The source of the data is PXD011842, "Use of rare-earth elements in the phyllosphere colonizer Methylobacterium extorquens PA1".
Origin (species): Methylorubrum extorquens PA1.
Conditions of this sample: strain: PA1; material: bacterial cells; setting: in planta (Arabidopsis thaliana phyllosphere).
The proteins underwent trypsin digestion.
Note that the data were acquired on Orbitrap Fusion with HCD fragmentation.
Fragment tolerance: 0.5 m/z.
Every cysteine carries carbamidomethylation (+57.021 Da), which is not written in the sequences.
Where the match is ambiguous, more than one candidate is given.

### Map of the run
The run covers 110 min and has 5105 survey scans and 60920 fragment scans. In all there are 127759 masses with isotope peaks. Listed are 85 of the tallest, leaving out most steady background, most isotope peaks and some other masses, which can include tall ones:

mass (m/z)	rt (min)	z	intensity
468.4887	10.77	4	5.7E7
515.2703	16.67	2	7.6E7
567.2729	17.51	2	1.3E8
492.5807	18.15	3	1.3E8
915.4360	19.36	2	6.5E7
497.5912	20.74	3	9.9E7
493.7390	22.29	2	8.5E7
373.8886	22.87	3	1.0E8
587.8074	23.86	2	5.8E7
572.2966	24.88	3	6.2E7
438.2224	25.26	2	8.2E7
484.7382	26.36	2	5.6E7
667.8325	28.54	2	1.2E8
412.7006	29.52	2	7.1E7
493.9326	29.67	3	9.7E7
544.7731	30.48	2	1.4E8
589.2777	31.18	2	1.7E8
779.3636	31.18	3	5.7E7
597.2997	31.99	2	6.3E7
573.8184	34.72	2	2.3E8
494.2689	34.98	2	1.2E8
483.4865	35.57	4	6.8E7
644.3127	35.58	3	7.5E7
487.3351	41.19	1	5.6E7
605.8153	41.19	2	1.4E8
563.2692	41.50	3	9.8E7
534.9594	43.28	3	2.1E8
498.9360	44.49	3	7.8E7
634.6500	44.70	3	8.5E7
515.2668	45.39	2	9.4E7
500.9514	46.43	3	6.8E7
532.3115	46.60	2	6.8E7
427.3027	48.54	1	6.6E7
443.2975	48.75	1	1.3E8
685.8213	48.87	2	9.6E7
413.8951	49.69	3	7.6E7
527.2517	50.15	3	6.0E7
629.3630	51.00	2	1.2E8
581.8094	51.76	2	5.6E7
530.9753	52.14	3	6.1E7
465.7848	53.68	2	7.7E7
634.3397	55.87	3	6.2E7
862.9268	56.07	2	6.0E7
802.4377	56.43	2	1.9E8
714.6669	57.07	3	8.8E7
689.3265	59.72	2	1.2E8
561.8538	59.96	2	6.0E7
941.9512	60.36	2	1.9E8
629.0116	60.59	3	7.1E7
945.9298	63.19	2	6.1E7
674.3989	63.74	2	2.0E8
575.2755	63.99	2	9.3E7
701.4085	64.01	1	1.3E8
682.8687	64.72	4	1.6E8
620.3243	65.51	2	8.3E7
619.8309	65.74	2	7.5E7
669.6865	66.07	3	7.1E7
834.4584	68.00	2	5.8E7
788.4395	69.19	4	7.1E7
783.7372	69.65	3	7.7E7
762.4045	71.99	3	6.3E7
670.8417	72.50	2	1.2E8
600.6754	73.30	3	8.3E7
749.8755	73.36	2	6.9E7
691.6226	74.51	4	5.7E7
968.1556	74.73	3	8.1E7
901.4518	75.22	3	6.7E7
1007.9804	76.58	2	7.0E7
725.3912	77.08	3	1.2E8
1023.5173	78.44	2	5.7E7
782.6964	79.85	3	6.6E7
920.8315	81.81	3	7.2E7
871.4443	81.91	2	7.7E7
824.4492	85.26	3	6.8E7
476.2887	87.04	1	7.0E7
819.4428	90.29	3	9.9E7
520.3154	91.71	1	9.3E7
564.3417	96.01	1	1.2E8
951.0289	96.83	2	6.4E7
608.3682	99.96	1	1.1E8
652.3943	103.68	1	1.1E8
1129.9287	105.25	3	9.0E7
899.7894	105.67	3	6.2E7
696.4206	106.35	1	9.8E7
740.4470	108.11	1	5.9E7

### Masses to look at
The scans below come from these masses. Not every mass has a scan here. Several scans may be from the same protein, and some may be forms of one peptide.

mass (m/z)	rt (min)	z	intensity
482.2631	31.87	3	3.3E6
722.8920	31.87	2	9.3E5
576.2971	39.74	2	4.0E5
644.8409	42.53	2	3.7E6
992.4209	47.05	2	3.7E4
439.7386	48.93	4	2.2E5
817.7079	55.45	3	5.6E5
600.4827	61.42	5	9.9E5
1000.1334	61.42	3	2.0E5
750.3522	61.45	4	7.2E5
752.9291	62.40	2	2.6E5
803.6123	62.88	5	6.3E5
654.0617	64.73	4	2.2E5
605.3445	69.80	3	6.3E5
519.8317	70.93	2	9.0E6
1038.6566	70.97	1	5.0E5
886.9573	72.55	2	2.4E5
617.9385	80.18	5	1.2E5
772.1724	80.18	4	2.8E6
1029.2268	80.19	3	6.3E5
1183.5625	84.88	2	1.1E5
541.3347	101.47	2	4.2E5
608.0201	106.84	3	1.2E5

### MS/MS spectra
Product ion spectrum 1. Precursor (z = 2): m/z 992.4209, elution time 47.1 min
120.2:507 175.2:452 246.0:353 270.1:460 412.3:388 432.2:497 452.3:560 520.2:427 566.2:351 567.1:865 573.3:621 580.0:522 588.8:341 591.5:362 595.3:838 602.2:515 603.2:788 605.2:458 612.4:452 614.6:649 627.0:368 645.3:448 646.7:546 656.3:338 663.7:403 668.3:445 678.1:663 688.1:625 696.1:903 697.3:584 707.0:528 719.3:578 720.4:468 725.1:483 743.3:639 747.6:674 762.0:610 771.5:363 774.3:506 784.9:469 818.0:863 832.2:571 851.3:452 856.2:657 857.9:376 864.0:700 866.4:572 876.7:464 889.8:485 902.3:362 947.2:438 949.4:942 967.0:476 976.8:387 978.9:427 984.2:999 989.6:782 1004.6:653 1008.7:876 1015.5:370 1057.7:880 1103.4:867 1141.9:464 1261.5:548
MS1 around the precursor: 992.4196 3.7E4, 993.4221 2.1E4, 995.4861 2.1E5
What each peak is:
- y1, 175.2
- y4, 432.2
- y5 or b5, 595.3
- y7, 902.3
- y8, 989.6
- y9, 1103.4
- y11, 1261.5
Candidate peptides: {"FVTSCQSANSCFYGEAR": "very high"}

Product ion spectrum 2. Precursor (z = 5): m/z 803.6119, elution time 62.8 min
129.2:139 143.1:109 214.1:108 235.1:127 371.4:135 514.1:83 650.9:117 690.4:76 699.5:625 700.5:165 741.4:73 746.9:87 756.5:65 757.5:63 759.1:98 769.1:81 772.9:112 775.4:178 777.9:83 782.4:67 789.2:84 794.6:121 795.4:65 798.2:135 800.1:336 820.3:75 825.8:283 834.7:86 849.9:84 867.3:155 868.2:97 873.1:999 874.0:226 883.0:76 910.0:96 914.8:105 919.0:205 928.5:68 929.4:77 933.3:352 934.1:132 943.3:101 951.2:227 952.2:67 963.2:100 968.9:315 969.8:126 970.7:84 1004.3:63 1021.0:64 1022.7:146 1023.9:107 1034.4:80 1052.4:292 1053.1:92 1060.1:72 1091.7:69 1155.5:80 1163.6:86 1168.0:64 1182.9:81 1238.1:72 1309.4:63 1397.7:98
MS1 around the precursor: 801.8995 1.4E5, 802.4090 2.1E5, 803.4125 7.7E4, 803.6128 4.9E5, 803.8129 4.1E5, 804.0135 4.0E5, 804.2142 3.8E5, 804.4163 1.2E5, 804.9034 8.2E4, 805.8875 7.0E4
What each peak is:
- y1-H2O, 129.2
- b2, 143.1
- b3, 214.1
- y6^2+, 371.4
- y11^2+, 650.9
- y12^2+, 699.5
- y6, 741.4
- b24^3+, 789.2
- precursor-H2O^5+, 800.1
- b25^3+, 834.7
- b26^3+, 873.1
- b28^3+, 951.2
- b22^2+, 1052.4
- y28^3+, 1060.1
- b32^3+, 1091.7
- y10, 1163.6
- b24^2+, 1182.9
- y12, 1397.7
Candidate peptides: {"AAAAGPLKGVLGVTDRPNVSIDFNHDPHSSTFHLDQTK selected as M+1": "high"}

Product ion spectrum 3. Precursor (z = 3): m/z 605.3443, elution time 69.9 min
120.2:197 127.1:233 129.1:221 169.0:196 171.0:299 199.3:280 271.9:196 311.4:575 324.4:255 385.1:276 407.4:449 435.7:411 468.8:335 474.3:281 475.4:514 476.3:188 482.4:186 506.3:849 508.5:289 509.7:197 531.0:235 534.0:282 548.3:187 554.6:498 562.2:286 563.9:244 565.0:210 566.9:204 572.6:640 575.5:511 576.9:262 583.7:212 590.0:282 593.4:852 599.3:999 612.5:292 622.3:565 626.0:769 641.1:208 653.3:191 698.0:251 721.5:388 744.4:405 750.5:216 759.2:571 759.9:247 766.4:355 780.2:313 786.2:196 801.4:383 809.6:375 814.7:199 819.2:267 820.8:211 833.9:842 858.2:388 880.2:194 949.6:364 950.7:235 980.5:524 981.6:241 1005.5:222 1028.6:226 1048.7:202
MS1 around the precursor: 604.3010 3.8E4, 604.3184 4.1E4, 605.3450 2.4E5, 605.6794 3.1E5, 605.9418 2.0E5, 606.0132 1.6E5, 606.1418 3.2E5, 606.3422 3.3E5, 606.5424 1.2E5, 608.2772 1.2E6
What each peak is:
- Imm-F, 120.2
- y13^3+, 474.3
- y8^2+ or y4, 475.4
- y14^3+, 506.3
- y16^3+, 572.6
- precursor-H2O^3+, 599.3
- y5, 622.3
- y12^2+, 653.3
- y6, 721.5
- y14^2+, 759.2
- b8, 766.4
- y15^2+, 809.6
- b16^2+, 820.8
- y16^2+, 858.2
- y8, 949.6
- y8 13C, 950.7
- b10, 980.5
- b10 13C, 981.6
- y9, 1048.7
Candidate peptides: {"VPTPNVSAVDLVFTAKR": "very high"}

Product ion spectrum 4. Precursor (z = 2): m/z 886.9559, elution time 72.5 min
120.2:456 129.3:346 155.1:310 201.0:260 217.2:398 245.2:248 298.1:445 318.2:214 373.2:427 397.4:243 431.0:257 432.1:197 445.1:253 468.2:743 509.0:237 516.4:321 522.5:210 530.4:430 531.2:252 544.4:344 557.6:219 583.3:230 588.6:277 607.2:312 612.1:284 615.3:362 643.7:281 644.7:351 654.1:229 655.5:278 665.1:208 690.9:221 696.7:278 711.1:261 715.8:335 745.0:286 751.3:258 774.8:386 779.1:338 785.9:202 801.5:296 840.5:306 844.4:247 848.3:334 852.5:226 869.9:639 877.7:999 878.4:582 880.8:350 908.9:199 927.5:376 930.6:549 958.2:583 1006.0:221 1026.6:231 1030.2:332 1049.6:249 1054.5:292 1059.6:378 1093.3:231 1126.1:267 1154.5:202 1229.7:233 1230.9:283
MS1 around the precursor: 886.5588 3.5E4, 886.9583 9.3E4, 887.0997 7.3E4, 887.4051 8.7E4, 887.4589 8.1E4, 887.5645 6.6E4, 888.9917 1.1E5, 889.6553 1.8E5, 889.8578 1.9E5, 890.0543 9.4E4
What each peak is:
- y1-H2O, 129.3
- a2, 217.2
- b2, 245.2
- b3-H2O, 298.1
- y3, 318.2
- b4, 445.1
- y5, 530.4
- b5, 544.4
- b6, 615.3
- y6, 643.7
- y13^2+, 665.1
- precursor-H2O^2+, 877.7
- y9, 930.6
- y10, 1059.6
- y12, 1229.7
Candidate peptides: {"FPAEVAVEGDDIVINGK": "very high"}

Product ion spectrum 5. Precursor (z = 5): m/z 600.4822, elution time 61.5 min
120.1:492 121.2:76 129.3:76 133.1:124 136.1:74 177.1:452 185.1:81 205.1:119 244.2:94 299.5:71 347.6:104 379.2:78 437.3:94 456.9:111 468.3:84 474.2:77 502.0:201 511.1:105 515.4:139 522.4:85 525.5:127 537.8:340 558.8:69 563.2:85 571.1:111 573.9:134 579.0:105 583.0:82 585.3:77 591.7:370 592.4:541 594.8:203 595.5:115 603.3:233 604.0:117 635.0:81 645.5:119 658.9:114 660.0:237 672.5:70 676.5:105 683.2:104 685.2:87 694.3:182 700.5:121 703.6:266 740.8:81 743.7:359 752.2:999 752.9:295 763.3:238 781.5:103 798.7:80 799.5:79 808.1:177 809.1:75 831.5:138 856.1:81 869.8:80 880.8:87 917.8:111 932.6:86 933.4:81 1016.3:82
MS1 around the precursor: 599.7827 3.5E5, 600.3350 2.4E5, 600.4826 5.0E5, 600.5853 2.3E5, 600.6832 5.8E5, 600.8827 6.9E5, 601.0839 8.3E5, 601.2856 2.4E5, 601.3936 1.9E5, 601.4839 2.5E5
What each peak is:
- Imm-F, 120.1
- Imm-Y, 136.1
- a2, 177.1
- b2, 205.1
- y5^2+, 347.6
- b4, 437.3
- y9^2+, 603.3
- y10^2+, 660.0
- b12^2+, 685.2
- y5, 694.3
- y11^2+, 703.6
- y12^2+, 752.2
- y6, 831.5
Candidate peptides: {"GFMTTIHSYTNDQPSLDQMHKDLYR": "high"}

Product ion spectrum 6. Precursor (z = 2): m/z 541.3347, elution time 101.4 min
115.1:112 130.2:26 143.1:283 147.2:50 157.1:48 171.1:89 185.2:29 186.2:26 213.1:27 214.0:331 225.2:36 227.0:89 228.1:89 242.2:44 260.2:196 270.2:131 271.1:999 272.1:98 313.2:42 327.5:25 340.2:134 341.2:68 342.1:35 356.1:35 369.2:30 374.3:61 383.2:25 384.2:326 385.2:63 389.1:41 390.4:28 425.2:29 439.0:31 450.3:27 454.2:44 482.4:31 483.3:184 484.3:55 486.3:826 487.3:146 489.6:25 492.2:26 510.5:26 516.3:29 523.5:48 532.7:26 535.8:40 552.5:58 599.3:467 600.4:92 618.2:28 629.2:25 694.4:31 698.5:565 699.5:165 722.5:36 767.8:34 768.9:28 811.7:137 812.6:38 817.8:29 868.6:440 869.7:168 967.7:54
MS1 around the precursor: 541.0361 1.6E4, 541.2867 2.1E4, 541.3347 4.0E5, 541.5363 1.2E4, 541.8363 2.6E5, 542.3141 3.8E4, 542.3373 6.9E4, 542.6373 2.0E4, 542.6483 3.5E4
What each peak is:
- b1, 115.1
- y1, 147.2
- b2, 214.0
- y2-H2O, 242.2
- y2, 260.2
- b3, 271.1
- a4, 356.1
- b4, 384.2
- b4 13C, 385.2
- y3, 389.1
- b5, 483.3
- y4, 486.3
- y4 13C, 487.3
- y5, 599.3
- y5 13C, 600.4
- y6, 698.5
- y6 13C, 699.5
- y7, 811.7
- y7 13C, 812.6
- y8, 868.6
- y8 13C, 869.7
- y9, 967.7
Candidate peptides: {"(carb)-AVGLVLPELK": "high"}

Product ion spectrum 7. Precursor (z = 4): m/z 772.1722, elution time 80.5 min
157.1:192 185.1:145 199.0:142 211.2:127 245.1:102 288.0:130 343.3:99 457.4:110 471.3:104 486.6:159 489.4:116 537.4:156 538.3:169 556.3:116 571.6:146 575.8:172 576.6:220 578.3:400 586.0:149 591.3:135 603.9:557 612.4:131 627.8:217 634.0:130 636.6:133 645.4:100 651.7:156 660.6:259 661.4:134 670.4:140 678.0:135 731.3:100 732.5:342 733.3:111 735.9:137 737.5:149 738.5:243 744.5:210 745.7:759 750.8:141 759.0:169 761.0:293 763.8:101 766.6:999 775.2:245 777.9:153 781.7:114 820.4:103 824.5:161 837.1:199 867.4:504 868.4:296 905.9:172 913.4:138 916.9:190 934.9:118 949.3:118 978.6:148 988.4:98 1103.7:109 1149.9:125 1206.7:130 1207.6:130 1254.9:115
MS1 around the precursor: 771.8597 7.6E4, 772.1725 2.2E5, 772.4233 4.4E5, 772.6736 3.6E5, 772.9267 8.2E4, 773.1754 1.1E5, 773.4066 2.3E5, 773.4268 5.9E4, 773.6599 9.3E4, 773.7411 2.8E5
What each peak is:
- a2 or y1-H2O, 157.1
- b2, 185.1
- b9^2+, 457.4
- y4, 538.3
- b11^2+ or y16^3+, 578.3
- y5-H2O, 591.3
- y11^2+, 603.9
- y12^2+, 660.6
- y14^2+, 775.2
- y7, 824.5
- y16^2+, 867.4
- b9, 913.4
- y17^2+, 916.9
- y11, 1206.7
Candidate peptides: {"AIVEAGRTDIEVVAINDLGPVETNAHLLR": "very high"}

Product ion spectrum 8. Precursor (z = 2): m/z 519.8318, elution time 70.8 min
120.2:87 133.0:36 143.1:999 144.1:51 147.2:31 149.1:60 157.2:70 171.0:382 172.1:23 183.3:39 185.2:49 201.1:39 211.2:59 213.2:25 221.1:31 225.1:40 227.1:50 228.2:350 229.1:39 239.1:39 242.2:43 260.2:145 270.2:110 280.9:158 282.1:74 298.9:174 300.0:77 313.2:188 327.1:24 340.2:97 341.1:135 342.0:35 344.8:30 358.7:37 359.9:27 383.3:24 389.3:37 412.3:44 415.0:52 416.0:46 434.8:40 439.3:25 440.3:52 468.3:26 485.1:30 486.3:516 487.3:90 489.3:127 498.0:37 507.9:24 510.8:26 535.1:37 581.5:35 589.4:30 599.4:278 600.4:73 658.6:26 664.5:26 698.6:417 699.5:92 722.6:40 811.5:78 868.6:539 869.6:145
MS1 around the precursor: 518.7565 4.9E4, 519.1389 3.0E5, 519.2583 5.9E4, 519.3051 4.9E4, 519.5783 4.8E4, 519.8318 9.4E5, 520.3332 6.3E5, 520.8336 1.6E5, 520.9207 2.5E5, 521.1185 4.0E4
Against scan 6, the neutral mass is about 43.01 Da lighter. Shared peaks include that scan's y1, y2, y3, y4, y5, y6, y7 and y8. Moved by the same mass: scan 6's b2 to 171.0, b3 to 228.2, b4 to 341.1, b5 to 440.3.
What each peak is:
- a2, 143.1
- y1, 147.2
- b2, 171.0
- b3, 228.2
- y2-H2O, 242.2
- y2, 260.2
- a4, 313.2
- b4, 341.1
- y3, 389.3
- a5, 412.3
- y8^2+, 434.8
- b5, 440.3
- y4-H2O, 468.3
- y4, 486.3
- y4 13C, 487.3
- y5-H2O, 581.5
- y5, 599.4
- y5 13C, 600.4
- y6, 698.6
- y6 13C, 699.5
- y7, 811.5
- y8, 868.6
- y8 13C, 869.6
Candidate peptides: {"AVGLVLPELK": "very high"}

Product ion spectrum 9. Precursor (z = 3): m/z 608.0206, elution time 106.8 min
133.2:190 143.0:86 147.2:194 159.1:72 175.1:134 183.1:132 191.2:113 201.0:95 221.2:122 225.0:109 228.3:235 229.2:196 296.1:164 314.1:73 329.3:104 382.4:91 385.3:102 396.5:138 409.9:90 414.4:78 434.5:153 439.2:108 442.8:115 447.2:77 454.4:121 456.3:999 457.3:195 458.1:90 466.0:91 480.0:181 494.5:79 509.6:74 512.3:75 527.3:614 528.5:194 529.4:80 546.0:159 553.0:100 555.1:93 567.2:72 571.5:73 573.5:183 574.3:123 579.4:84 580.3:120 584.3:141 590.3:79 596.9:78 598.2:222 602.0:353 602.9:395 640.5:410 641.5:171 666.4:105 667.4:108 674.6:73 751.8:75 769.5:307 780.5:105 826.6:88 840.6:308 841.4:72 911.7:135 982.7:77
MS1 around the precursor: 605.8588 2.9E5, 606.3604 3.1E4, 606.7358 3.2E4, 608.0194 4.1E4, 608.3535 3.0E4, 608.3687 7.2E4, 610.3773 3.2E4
What each peak is:
- y1, 175.1
- b3, 228.3
- y7^2+, 385.3
- b5, 414.4
- y5 or b6, 527.3
- b7-H2O, 580.3
- precursor-H2O^3+, 602.0
- y6, 640.5
- y6 13C, 641.5
- y7, 769.5
- b9-H2O, 780.5
- y8, 840.6
- y8 13C, 841.4
- y9 or b10, 911.7
- b11, 982.7
Candidate peptides: {"GAVEGLALSLAAELAPAIR": "very high"}

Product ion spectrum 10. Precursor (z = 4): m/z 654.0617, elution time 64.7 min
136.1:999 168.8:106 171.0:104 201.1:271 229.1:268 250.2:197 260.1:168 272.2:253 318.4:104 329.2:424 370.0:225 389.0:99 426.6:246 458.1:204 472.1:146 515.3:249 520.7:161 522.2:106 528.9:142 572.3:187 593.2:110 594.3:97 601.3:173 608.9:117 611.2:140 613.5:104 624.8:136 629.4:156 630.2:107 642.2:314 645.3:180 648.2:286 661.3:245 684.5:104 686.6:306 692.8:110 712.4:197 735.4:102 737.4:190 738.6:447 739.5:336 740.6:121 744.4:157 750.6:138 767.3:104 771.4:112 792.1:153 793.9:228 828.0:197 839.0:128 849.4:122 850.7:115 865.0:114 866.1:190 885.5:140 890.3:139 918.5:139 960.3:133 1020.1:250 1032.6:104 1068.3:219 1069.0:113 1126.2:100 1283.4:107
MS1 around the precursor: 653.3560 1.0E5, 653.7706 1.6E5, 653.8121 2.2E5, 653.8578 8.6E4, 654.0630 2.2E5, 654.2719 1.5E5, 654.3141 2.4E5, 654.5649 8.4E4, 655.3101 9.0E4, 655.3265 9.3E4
What each peak is: nothing assigned
Candidate peptides: no reliable match

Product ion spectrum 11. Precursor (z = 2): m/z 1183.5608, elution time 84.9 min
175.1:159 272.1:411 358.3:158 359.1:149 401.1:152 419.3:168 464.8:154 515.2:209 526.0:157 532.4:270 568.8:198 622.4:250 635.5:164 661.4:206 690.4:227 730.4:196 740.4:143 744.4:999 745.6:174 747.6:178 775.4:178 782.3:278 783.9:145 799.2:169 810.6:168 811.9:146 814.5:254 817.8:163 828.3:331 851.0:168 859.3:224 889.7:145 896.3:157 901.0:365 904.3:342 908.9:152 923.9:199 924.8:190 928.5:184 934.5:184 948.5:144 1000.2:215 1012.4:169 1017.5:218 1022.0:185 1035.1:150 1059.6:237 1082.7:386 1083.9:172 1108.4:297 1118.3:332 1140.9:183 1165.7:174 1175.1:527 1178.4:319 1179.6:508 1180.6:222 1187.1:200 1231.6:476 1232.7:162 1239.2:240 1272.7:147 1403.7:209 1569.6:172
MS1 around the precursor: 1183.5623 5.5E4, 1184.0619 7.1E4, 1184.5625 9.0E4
What each peak is:
- y1, 175.1
- y2, 272.1
- y3, 419.3
- y4, 532.4
- y6, 744.4
- y6 13C, 745.6
- y7, 859.3
- y9, 1059.6
- y11, 1231.6
- y11 13C, 1232.7
- y13, 1403.7
Candidate peptides: {"AASELGETGFTAGDVTDPDLFPR": "very high"}

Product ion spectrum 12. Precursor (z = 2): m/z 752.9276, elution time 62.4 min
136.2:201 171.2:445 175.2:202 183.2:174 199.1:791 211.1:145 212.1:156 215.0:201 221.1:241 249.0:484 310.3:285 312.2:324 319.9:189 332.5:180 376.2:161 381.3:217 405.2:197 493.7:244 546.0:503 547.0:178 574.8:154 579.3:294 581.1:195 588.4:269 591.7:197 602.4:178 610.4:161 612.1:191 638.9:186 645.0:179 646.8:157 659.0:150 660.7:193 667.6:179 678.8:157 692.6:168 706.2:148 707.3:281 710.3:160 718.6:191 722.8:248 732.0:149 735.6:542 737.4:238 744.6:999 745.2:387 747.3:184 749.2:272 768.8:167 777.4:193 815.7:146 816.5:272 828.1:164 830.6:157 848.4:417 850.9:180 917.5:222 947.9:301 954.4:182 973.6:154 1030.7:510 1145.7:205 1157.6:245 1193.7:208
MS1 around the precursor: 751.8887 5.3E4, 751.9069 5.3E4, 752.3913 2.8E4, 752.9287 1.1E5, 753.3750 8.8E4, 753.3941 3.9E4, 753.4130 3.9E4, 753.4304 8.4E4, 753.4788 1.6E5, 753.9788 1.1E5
What each peak is:
- Imm-Y, 136.2
- a2, 171.2
- y1, 175.2
- b2, 199.1
- b3, 312.2
- y6, 588.4
- b8, 747.3
- b10, 917.5
- y11, 973.6
- y12, 1030.7
- y13, 1193.7
Candidate peptides: {"VVIYGGTGGIGLATAR": "very high"}

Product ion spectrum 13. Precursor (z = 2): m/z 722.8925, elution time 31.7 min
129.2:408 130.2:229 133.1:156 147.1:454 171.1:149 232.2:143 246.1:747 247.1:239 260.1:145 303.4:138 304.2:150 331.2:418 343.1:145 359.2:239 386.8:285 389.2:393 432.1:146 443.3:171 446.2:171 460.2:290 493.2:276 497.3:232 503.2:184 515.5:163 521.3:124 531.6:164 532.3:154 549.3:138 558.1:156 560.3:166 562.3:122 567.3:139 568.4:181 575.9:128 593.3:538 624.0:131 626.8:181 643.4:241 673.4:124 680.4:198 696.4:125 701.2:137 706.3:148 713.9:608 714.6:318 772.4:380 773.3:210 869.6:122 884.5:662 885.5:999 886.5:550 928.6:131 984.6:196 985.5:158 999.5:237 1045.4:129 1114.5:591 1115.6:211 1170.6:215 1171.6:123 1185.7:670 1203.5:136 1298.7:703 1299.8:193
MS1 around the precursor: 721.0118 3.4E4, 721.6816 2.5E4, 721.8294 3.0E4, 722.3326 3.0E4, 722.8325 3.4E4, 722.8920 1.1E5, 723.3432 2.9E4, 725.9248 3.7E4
What each peak is:
- a1, 129.2
- y1, 147.1
- y2, 260.1
- y3, 331.2
- b7^2+, 386.8
- b8^2+, 443.3
- y4, 446.2
- b5-H2O, 497.3
- y9^2+ or b5, 515.5
- y5, 560.3
- b11^2+, 593.3
- b6, 643.4
- y6, 673.4
- precursor-H2O^2+, 713.9
- b7, 772.4
- b7 13C, 773.3
- b8, 885.5
- b8 13C, 886.5
- b9, 999.5
- b10, 1114.5
- b10 13C, 1115.6
- b11, 1185.7
- b12, 1298.7
- b12 13C, 1299.8
Candidate peptides: {"RATSVQEINDAIK": "very high"}

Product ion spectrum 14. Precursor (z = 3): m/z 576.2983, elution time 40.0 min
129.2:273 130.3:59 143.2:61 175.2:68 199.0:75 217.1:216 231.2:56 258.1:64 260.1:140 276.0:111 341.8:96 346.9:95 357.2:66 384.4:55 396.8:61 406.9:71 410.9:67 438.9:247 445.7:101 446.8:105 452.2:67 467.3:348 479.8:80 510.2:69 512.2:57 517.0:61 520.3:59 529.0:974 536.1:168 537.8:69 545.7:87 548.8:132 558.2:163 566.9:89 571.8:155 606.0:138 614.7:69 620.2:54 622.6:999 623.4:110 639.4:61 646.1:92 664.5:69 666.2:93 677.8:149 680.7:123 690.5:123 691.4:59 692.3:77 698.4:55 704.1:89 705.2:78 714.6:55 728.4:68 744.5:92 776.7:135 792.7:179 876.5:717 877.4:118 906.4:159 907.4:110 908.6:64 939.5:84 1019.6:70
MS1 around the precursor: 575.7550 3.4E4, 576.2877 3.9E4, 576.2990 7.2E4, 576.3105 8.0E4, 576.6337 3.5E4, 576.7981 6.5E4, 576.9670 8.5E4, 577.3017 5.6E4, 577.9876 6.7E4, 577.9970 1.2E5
What each peak is:
- b2, 143.2
- y1, 175.2
- y2-H2O, 258.1
- y2, 276.0
- y9^2+, 467.3
- y15^3+, 529.0
- y12^2+, 622.6
- y6, 666.2
- y14^2+, 744.5
- b16^2+, 776.7
- y15^2+, 792.7
Candidate peptides: {"AAPEDPRGPVAGYVATR": "very low"}

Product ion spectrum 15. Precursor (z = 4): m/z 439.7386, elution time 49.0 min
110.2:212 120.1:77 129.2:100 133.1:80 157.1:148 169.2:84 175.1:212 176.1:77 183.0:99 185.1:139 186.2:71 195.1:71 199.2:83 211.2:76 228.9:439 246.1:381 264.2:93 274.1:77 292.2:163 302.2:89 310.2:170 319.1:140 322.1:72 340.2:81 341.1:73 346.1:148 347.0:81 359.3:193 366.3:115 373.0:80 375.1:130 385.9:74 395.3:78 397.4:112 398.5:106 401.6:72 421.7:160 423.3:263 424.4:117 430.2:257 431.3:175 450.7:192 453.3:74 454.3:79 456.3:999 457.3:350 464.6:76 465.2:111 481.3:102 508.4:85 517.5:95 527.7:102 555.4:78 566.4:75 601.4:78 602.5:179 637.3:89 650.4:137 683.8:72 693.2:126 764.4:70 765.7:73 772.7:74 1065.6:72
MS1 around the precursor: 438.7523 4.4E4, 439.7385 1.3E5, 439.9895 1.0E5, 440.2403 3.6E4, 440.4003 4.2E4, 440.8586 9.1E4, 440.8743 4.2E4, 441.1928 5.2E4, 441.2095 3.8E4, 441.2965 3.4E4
What each peak is:
- Imm-H, 110.2
- a1, 133.1
- y1-H2O, 157.1
- y1, 175.1
- y4^2+, 228.9
- y2 or a2, 246.1
- b2, 274.1
- y3, 359.3
- a4, 430.2
- y4, 456.3
- y4 13C, 457.3
- y9^2+, 481.3
- y5, 555.4
- b11^2+, 601.4
Candidate peptides: {"CLALLHSDPGHVPLAR": "very high"}

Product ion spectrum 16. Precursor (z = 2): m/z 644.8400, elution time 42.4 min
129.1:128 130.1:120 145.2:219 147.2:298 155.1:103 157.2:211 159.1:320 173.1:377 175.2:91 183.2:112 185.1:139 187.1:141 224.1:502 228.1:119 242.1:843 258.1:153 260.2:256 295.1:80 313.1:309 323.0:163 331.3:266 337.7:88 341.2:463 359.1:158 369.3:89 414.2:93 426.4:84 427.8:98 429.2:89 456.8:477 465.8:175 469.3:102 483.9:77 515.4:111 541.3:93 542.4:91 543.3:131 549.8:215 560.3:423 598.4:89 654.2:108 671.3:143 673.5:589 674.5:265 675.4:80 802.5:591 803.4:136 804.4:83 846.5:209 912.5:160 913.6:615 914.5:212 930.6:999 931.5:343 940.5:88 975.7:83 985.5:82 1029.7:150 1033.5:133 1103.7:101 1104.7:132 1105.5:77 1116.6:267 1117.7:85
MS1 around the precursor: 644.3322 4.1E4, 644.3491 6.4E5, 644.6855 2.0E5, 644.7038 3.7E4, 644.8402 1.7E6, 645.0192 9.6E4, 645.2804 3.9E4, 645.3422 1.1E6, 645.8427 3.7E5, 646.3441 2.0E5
Compared with scan 13, the neutral mass is about 156.11 Da lighter. Recurring here: that scan's y1, y3, y5 and y6.
What each peak is:
- y1-H2O, 129.1
- a2, 145.2
- y1, 147.2
- b2-H2O, 155.1
- b2, 173.1
- b3-H2O, 242.1
- b3 or y2, 260.2
- y3, 331.3
- b4-H2O, 341.2
- b4, 359.1
- y8^2+, 465.8
- b5-H2O, 469.3
- y9^2+, 515.4
- y5-NH3, 543.3
- y5, 560.3
- y6, 673.5
- y6 13C, 674.5
- y7, 802.5
- y7 13C, 803.4
- y8-H2O, 912.5
- y8, 930.6
- y8 13C, 931.5
- b9-H2O, 940.5
- y10, 1116.6
- y10 13C, 1117.7
Candidate peptides: {"ATSVQEINDAIK": "very high"}

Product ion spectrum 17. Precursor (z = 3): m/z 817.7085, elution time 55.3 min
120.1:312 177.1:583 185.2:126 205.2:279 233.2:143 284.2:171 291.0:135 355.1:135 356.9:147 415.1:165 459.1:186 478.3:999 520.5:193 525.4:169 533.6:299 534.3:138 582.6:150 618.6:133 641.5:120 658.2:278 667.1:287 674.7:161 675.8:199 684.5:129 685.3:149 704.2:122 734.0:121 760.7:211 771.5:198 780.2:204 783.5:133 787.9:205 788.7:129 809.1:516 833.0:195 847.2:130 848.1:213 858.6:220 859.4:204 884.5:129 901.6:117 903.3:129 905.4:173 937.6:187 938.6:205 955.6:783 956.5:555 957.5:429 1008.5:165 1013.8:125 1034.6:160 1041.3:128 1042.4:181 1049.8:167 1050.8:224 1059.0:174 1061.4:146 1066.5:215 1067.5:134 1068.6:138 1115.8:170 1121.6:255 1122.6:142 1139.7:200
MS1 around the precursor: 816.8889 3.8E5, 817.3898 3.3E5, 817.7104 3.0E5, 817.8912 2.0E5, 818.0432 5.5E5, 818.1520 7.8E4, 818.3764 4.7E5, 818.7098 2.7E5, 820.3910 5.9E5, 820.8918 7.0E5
Against scan 5, this peptide measures about 547.27 Da lighter. Shared peaks include scan 5's b2. Shifted by that mass, divided by the ion's charge: scan 5's y6 to 284.2 (y2 here), y12^2+ to 478.3 (y8^2+ here).
What each peak is:
- Imm-F, 120.1
- a2, 177.1
- b2, 205.2
- y2, 284.2
- y3, 415.1
- y8^2+, 478.3
- y4-H2O, 525.4
- y5, 658.2
- y6, 771.5
- y7, 858.6
- y8-H2O, 937.6
- y8-NH3, 938.6
- y8, 955.6
- y8 13C, 956.5
- y17^2+, 1008.5
- b10, 1139.7
Candidate peptides: {"GFMTTIHSYTNDQPSLDQMHK": "very high"}

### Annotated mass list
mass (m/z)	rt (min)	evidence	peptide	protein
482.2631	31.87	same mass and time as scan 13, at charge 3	RATSVQEINDAIK	gapA
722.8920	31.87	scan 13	RATSVQEINDAIK	gapA
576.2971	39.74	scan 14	AAPEDPRGPVAGYVATR (only a guess)	Putative TonB-dependent siderophore receptor (Putative ferrichrome outer membrane transporter) (A0A2N9AUJ0), if the peptide is right
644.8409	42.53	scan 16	ATSVQEINDAIK	gapA
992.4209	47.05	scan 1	FVTSCQSANSCFYGEAR	Putative TonB-dependent siderophore receptor (Putative ferrichrome outer membrane transporter) (A0A2N9AUJ0)
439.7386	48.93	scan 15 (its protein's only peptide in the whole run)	CLALLHSDPGHVPLAR	ABC transporter ATP-binding protein (A0AAX3WAC3) (rests on one peptide)
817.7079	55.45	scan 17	GFMTTIHSYTNDQPSLDQMHK	gapA
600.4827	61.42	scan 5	GFMTTIHSYTNDQPSLDQMHKDLYR	gapA
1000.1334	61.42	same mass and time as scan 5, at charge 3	GFMTTIHSYTNDQPSLDQMHKDLYR	gapA
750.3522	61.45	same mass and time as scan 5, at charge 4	GFMTTIHSYTNDQPSLDQMHKDLYR	gapA
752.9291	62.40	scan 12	VVIYGGTGGIGLATAR	SDR family oxidoreductase (A0AAX3WHU7)
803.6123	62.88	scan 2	AAAAGPLKGVLGVTDRPNVSIDFNHDPHSSTFHLDQTK selected as M+1	gapA
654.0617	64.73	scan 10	unlabelled	-
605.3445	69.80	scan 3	VPTPNVSAVDLVFTAKR	gapA
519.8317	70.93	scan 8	AVGLVLPELK	gapA
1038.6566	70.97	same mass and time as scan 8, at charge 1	AVGLVLPELK	gapA
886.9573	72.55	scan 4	FPAEVAVEGDDIVINGK	gapA
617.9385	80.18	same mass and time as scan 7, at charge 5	AIVEAGRTDIEVVAINDLGPVETNAHLLR	gapA
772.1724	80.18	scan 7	AIVEAGRTDIEVVAINDLGPVETNAHLLR	gapA
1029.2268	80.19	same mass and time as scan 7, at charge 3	AIVEAGRTDIEVVAINDLGPVETNAHLLR	gapA
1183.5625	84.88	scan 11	AASELGETGFTAGDVTDPDLFPR	SDR family oxidoreductase (A0AAX3WHU7)
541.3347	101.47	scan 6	(carb)-AVGLVLPELK	gapA
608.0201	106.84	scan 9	GAVEGLALSLAAELAPAIR	SDR family oxidoreductase (A0AAX3WHU7)

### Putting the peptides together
- Scans 2, 3, 4, 5, 6, 7, 8, 13, 16 and 17: 9 peptides of Glyceraldehyde-3-phosphate dehydrogenase (gapA, A0A1P8QU99, Methylorubrum extorquens). These scans cover residues 20-48, 56-72, 174-198, 216-225 and 235-301 of its 335 residues.
- Scans 9, 11 and 12: 3 peptides of SDR family oxidoreductase (KEC54_06060, A0AAX3WHU7, Methylorubrum extorquens). These scans cover residues 4-19, 41-63 and 151-169 of its 244 residues.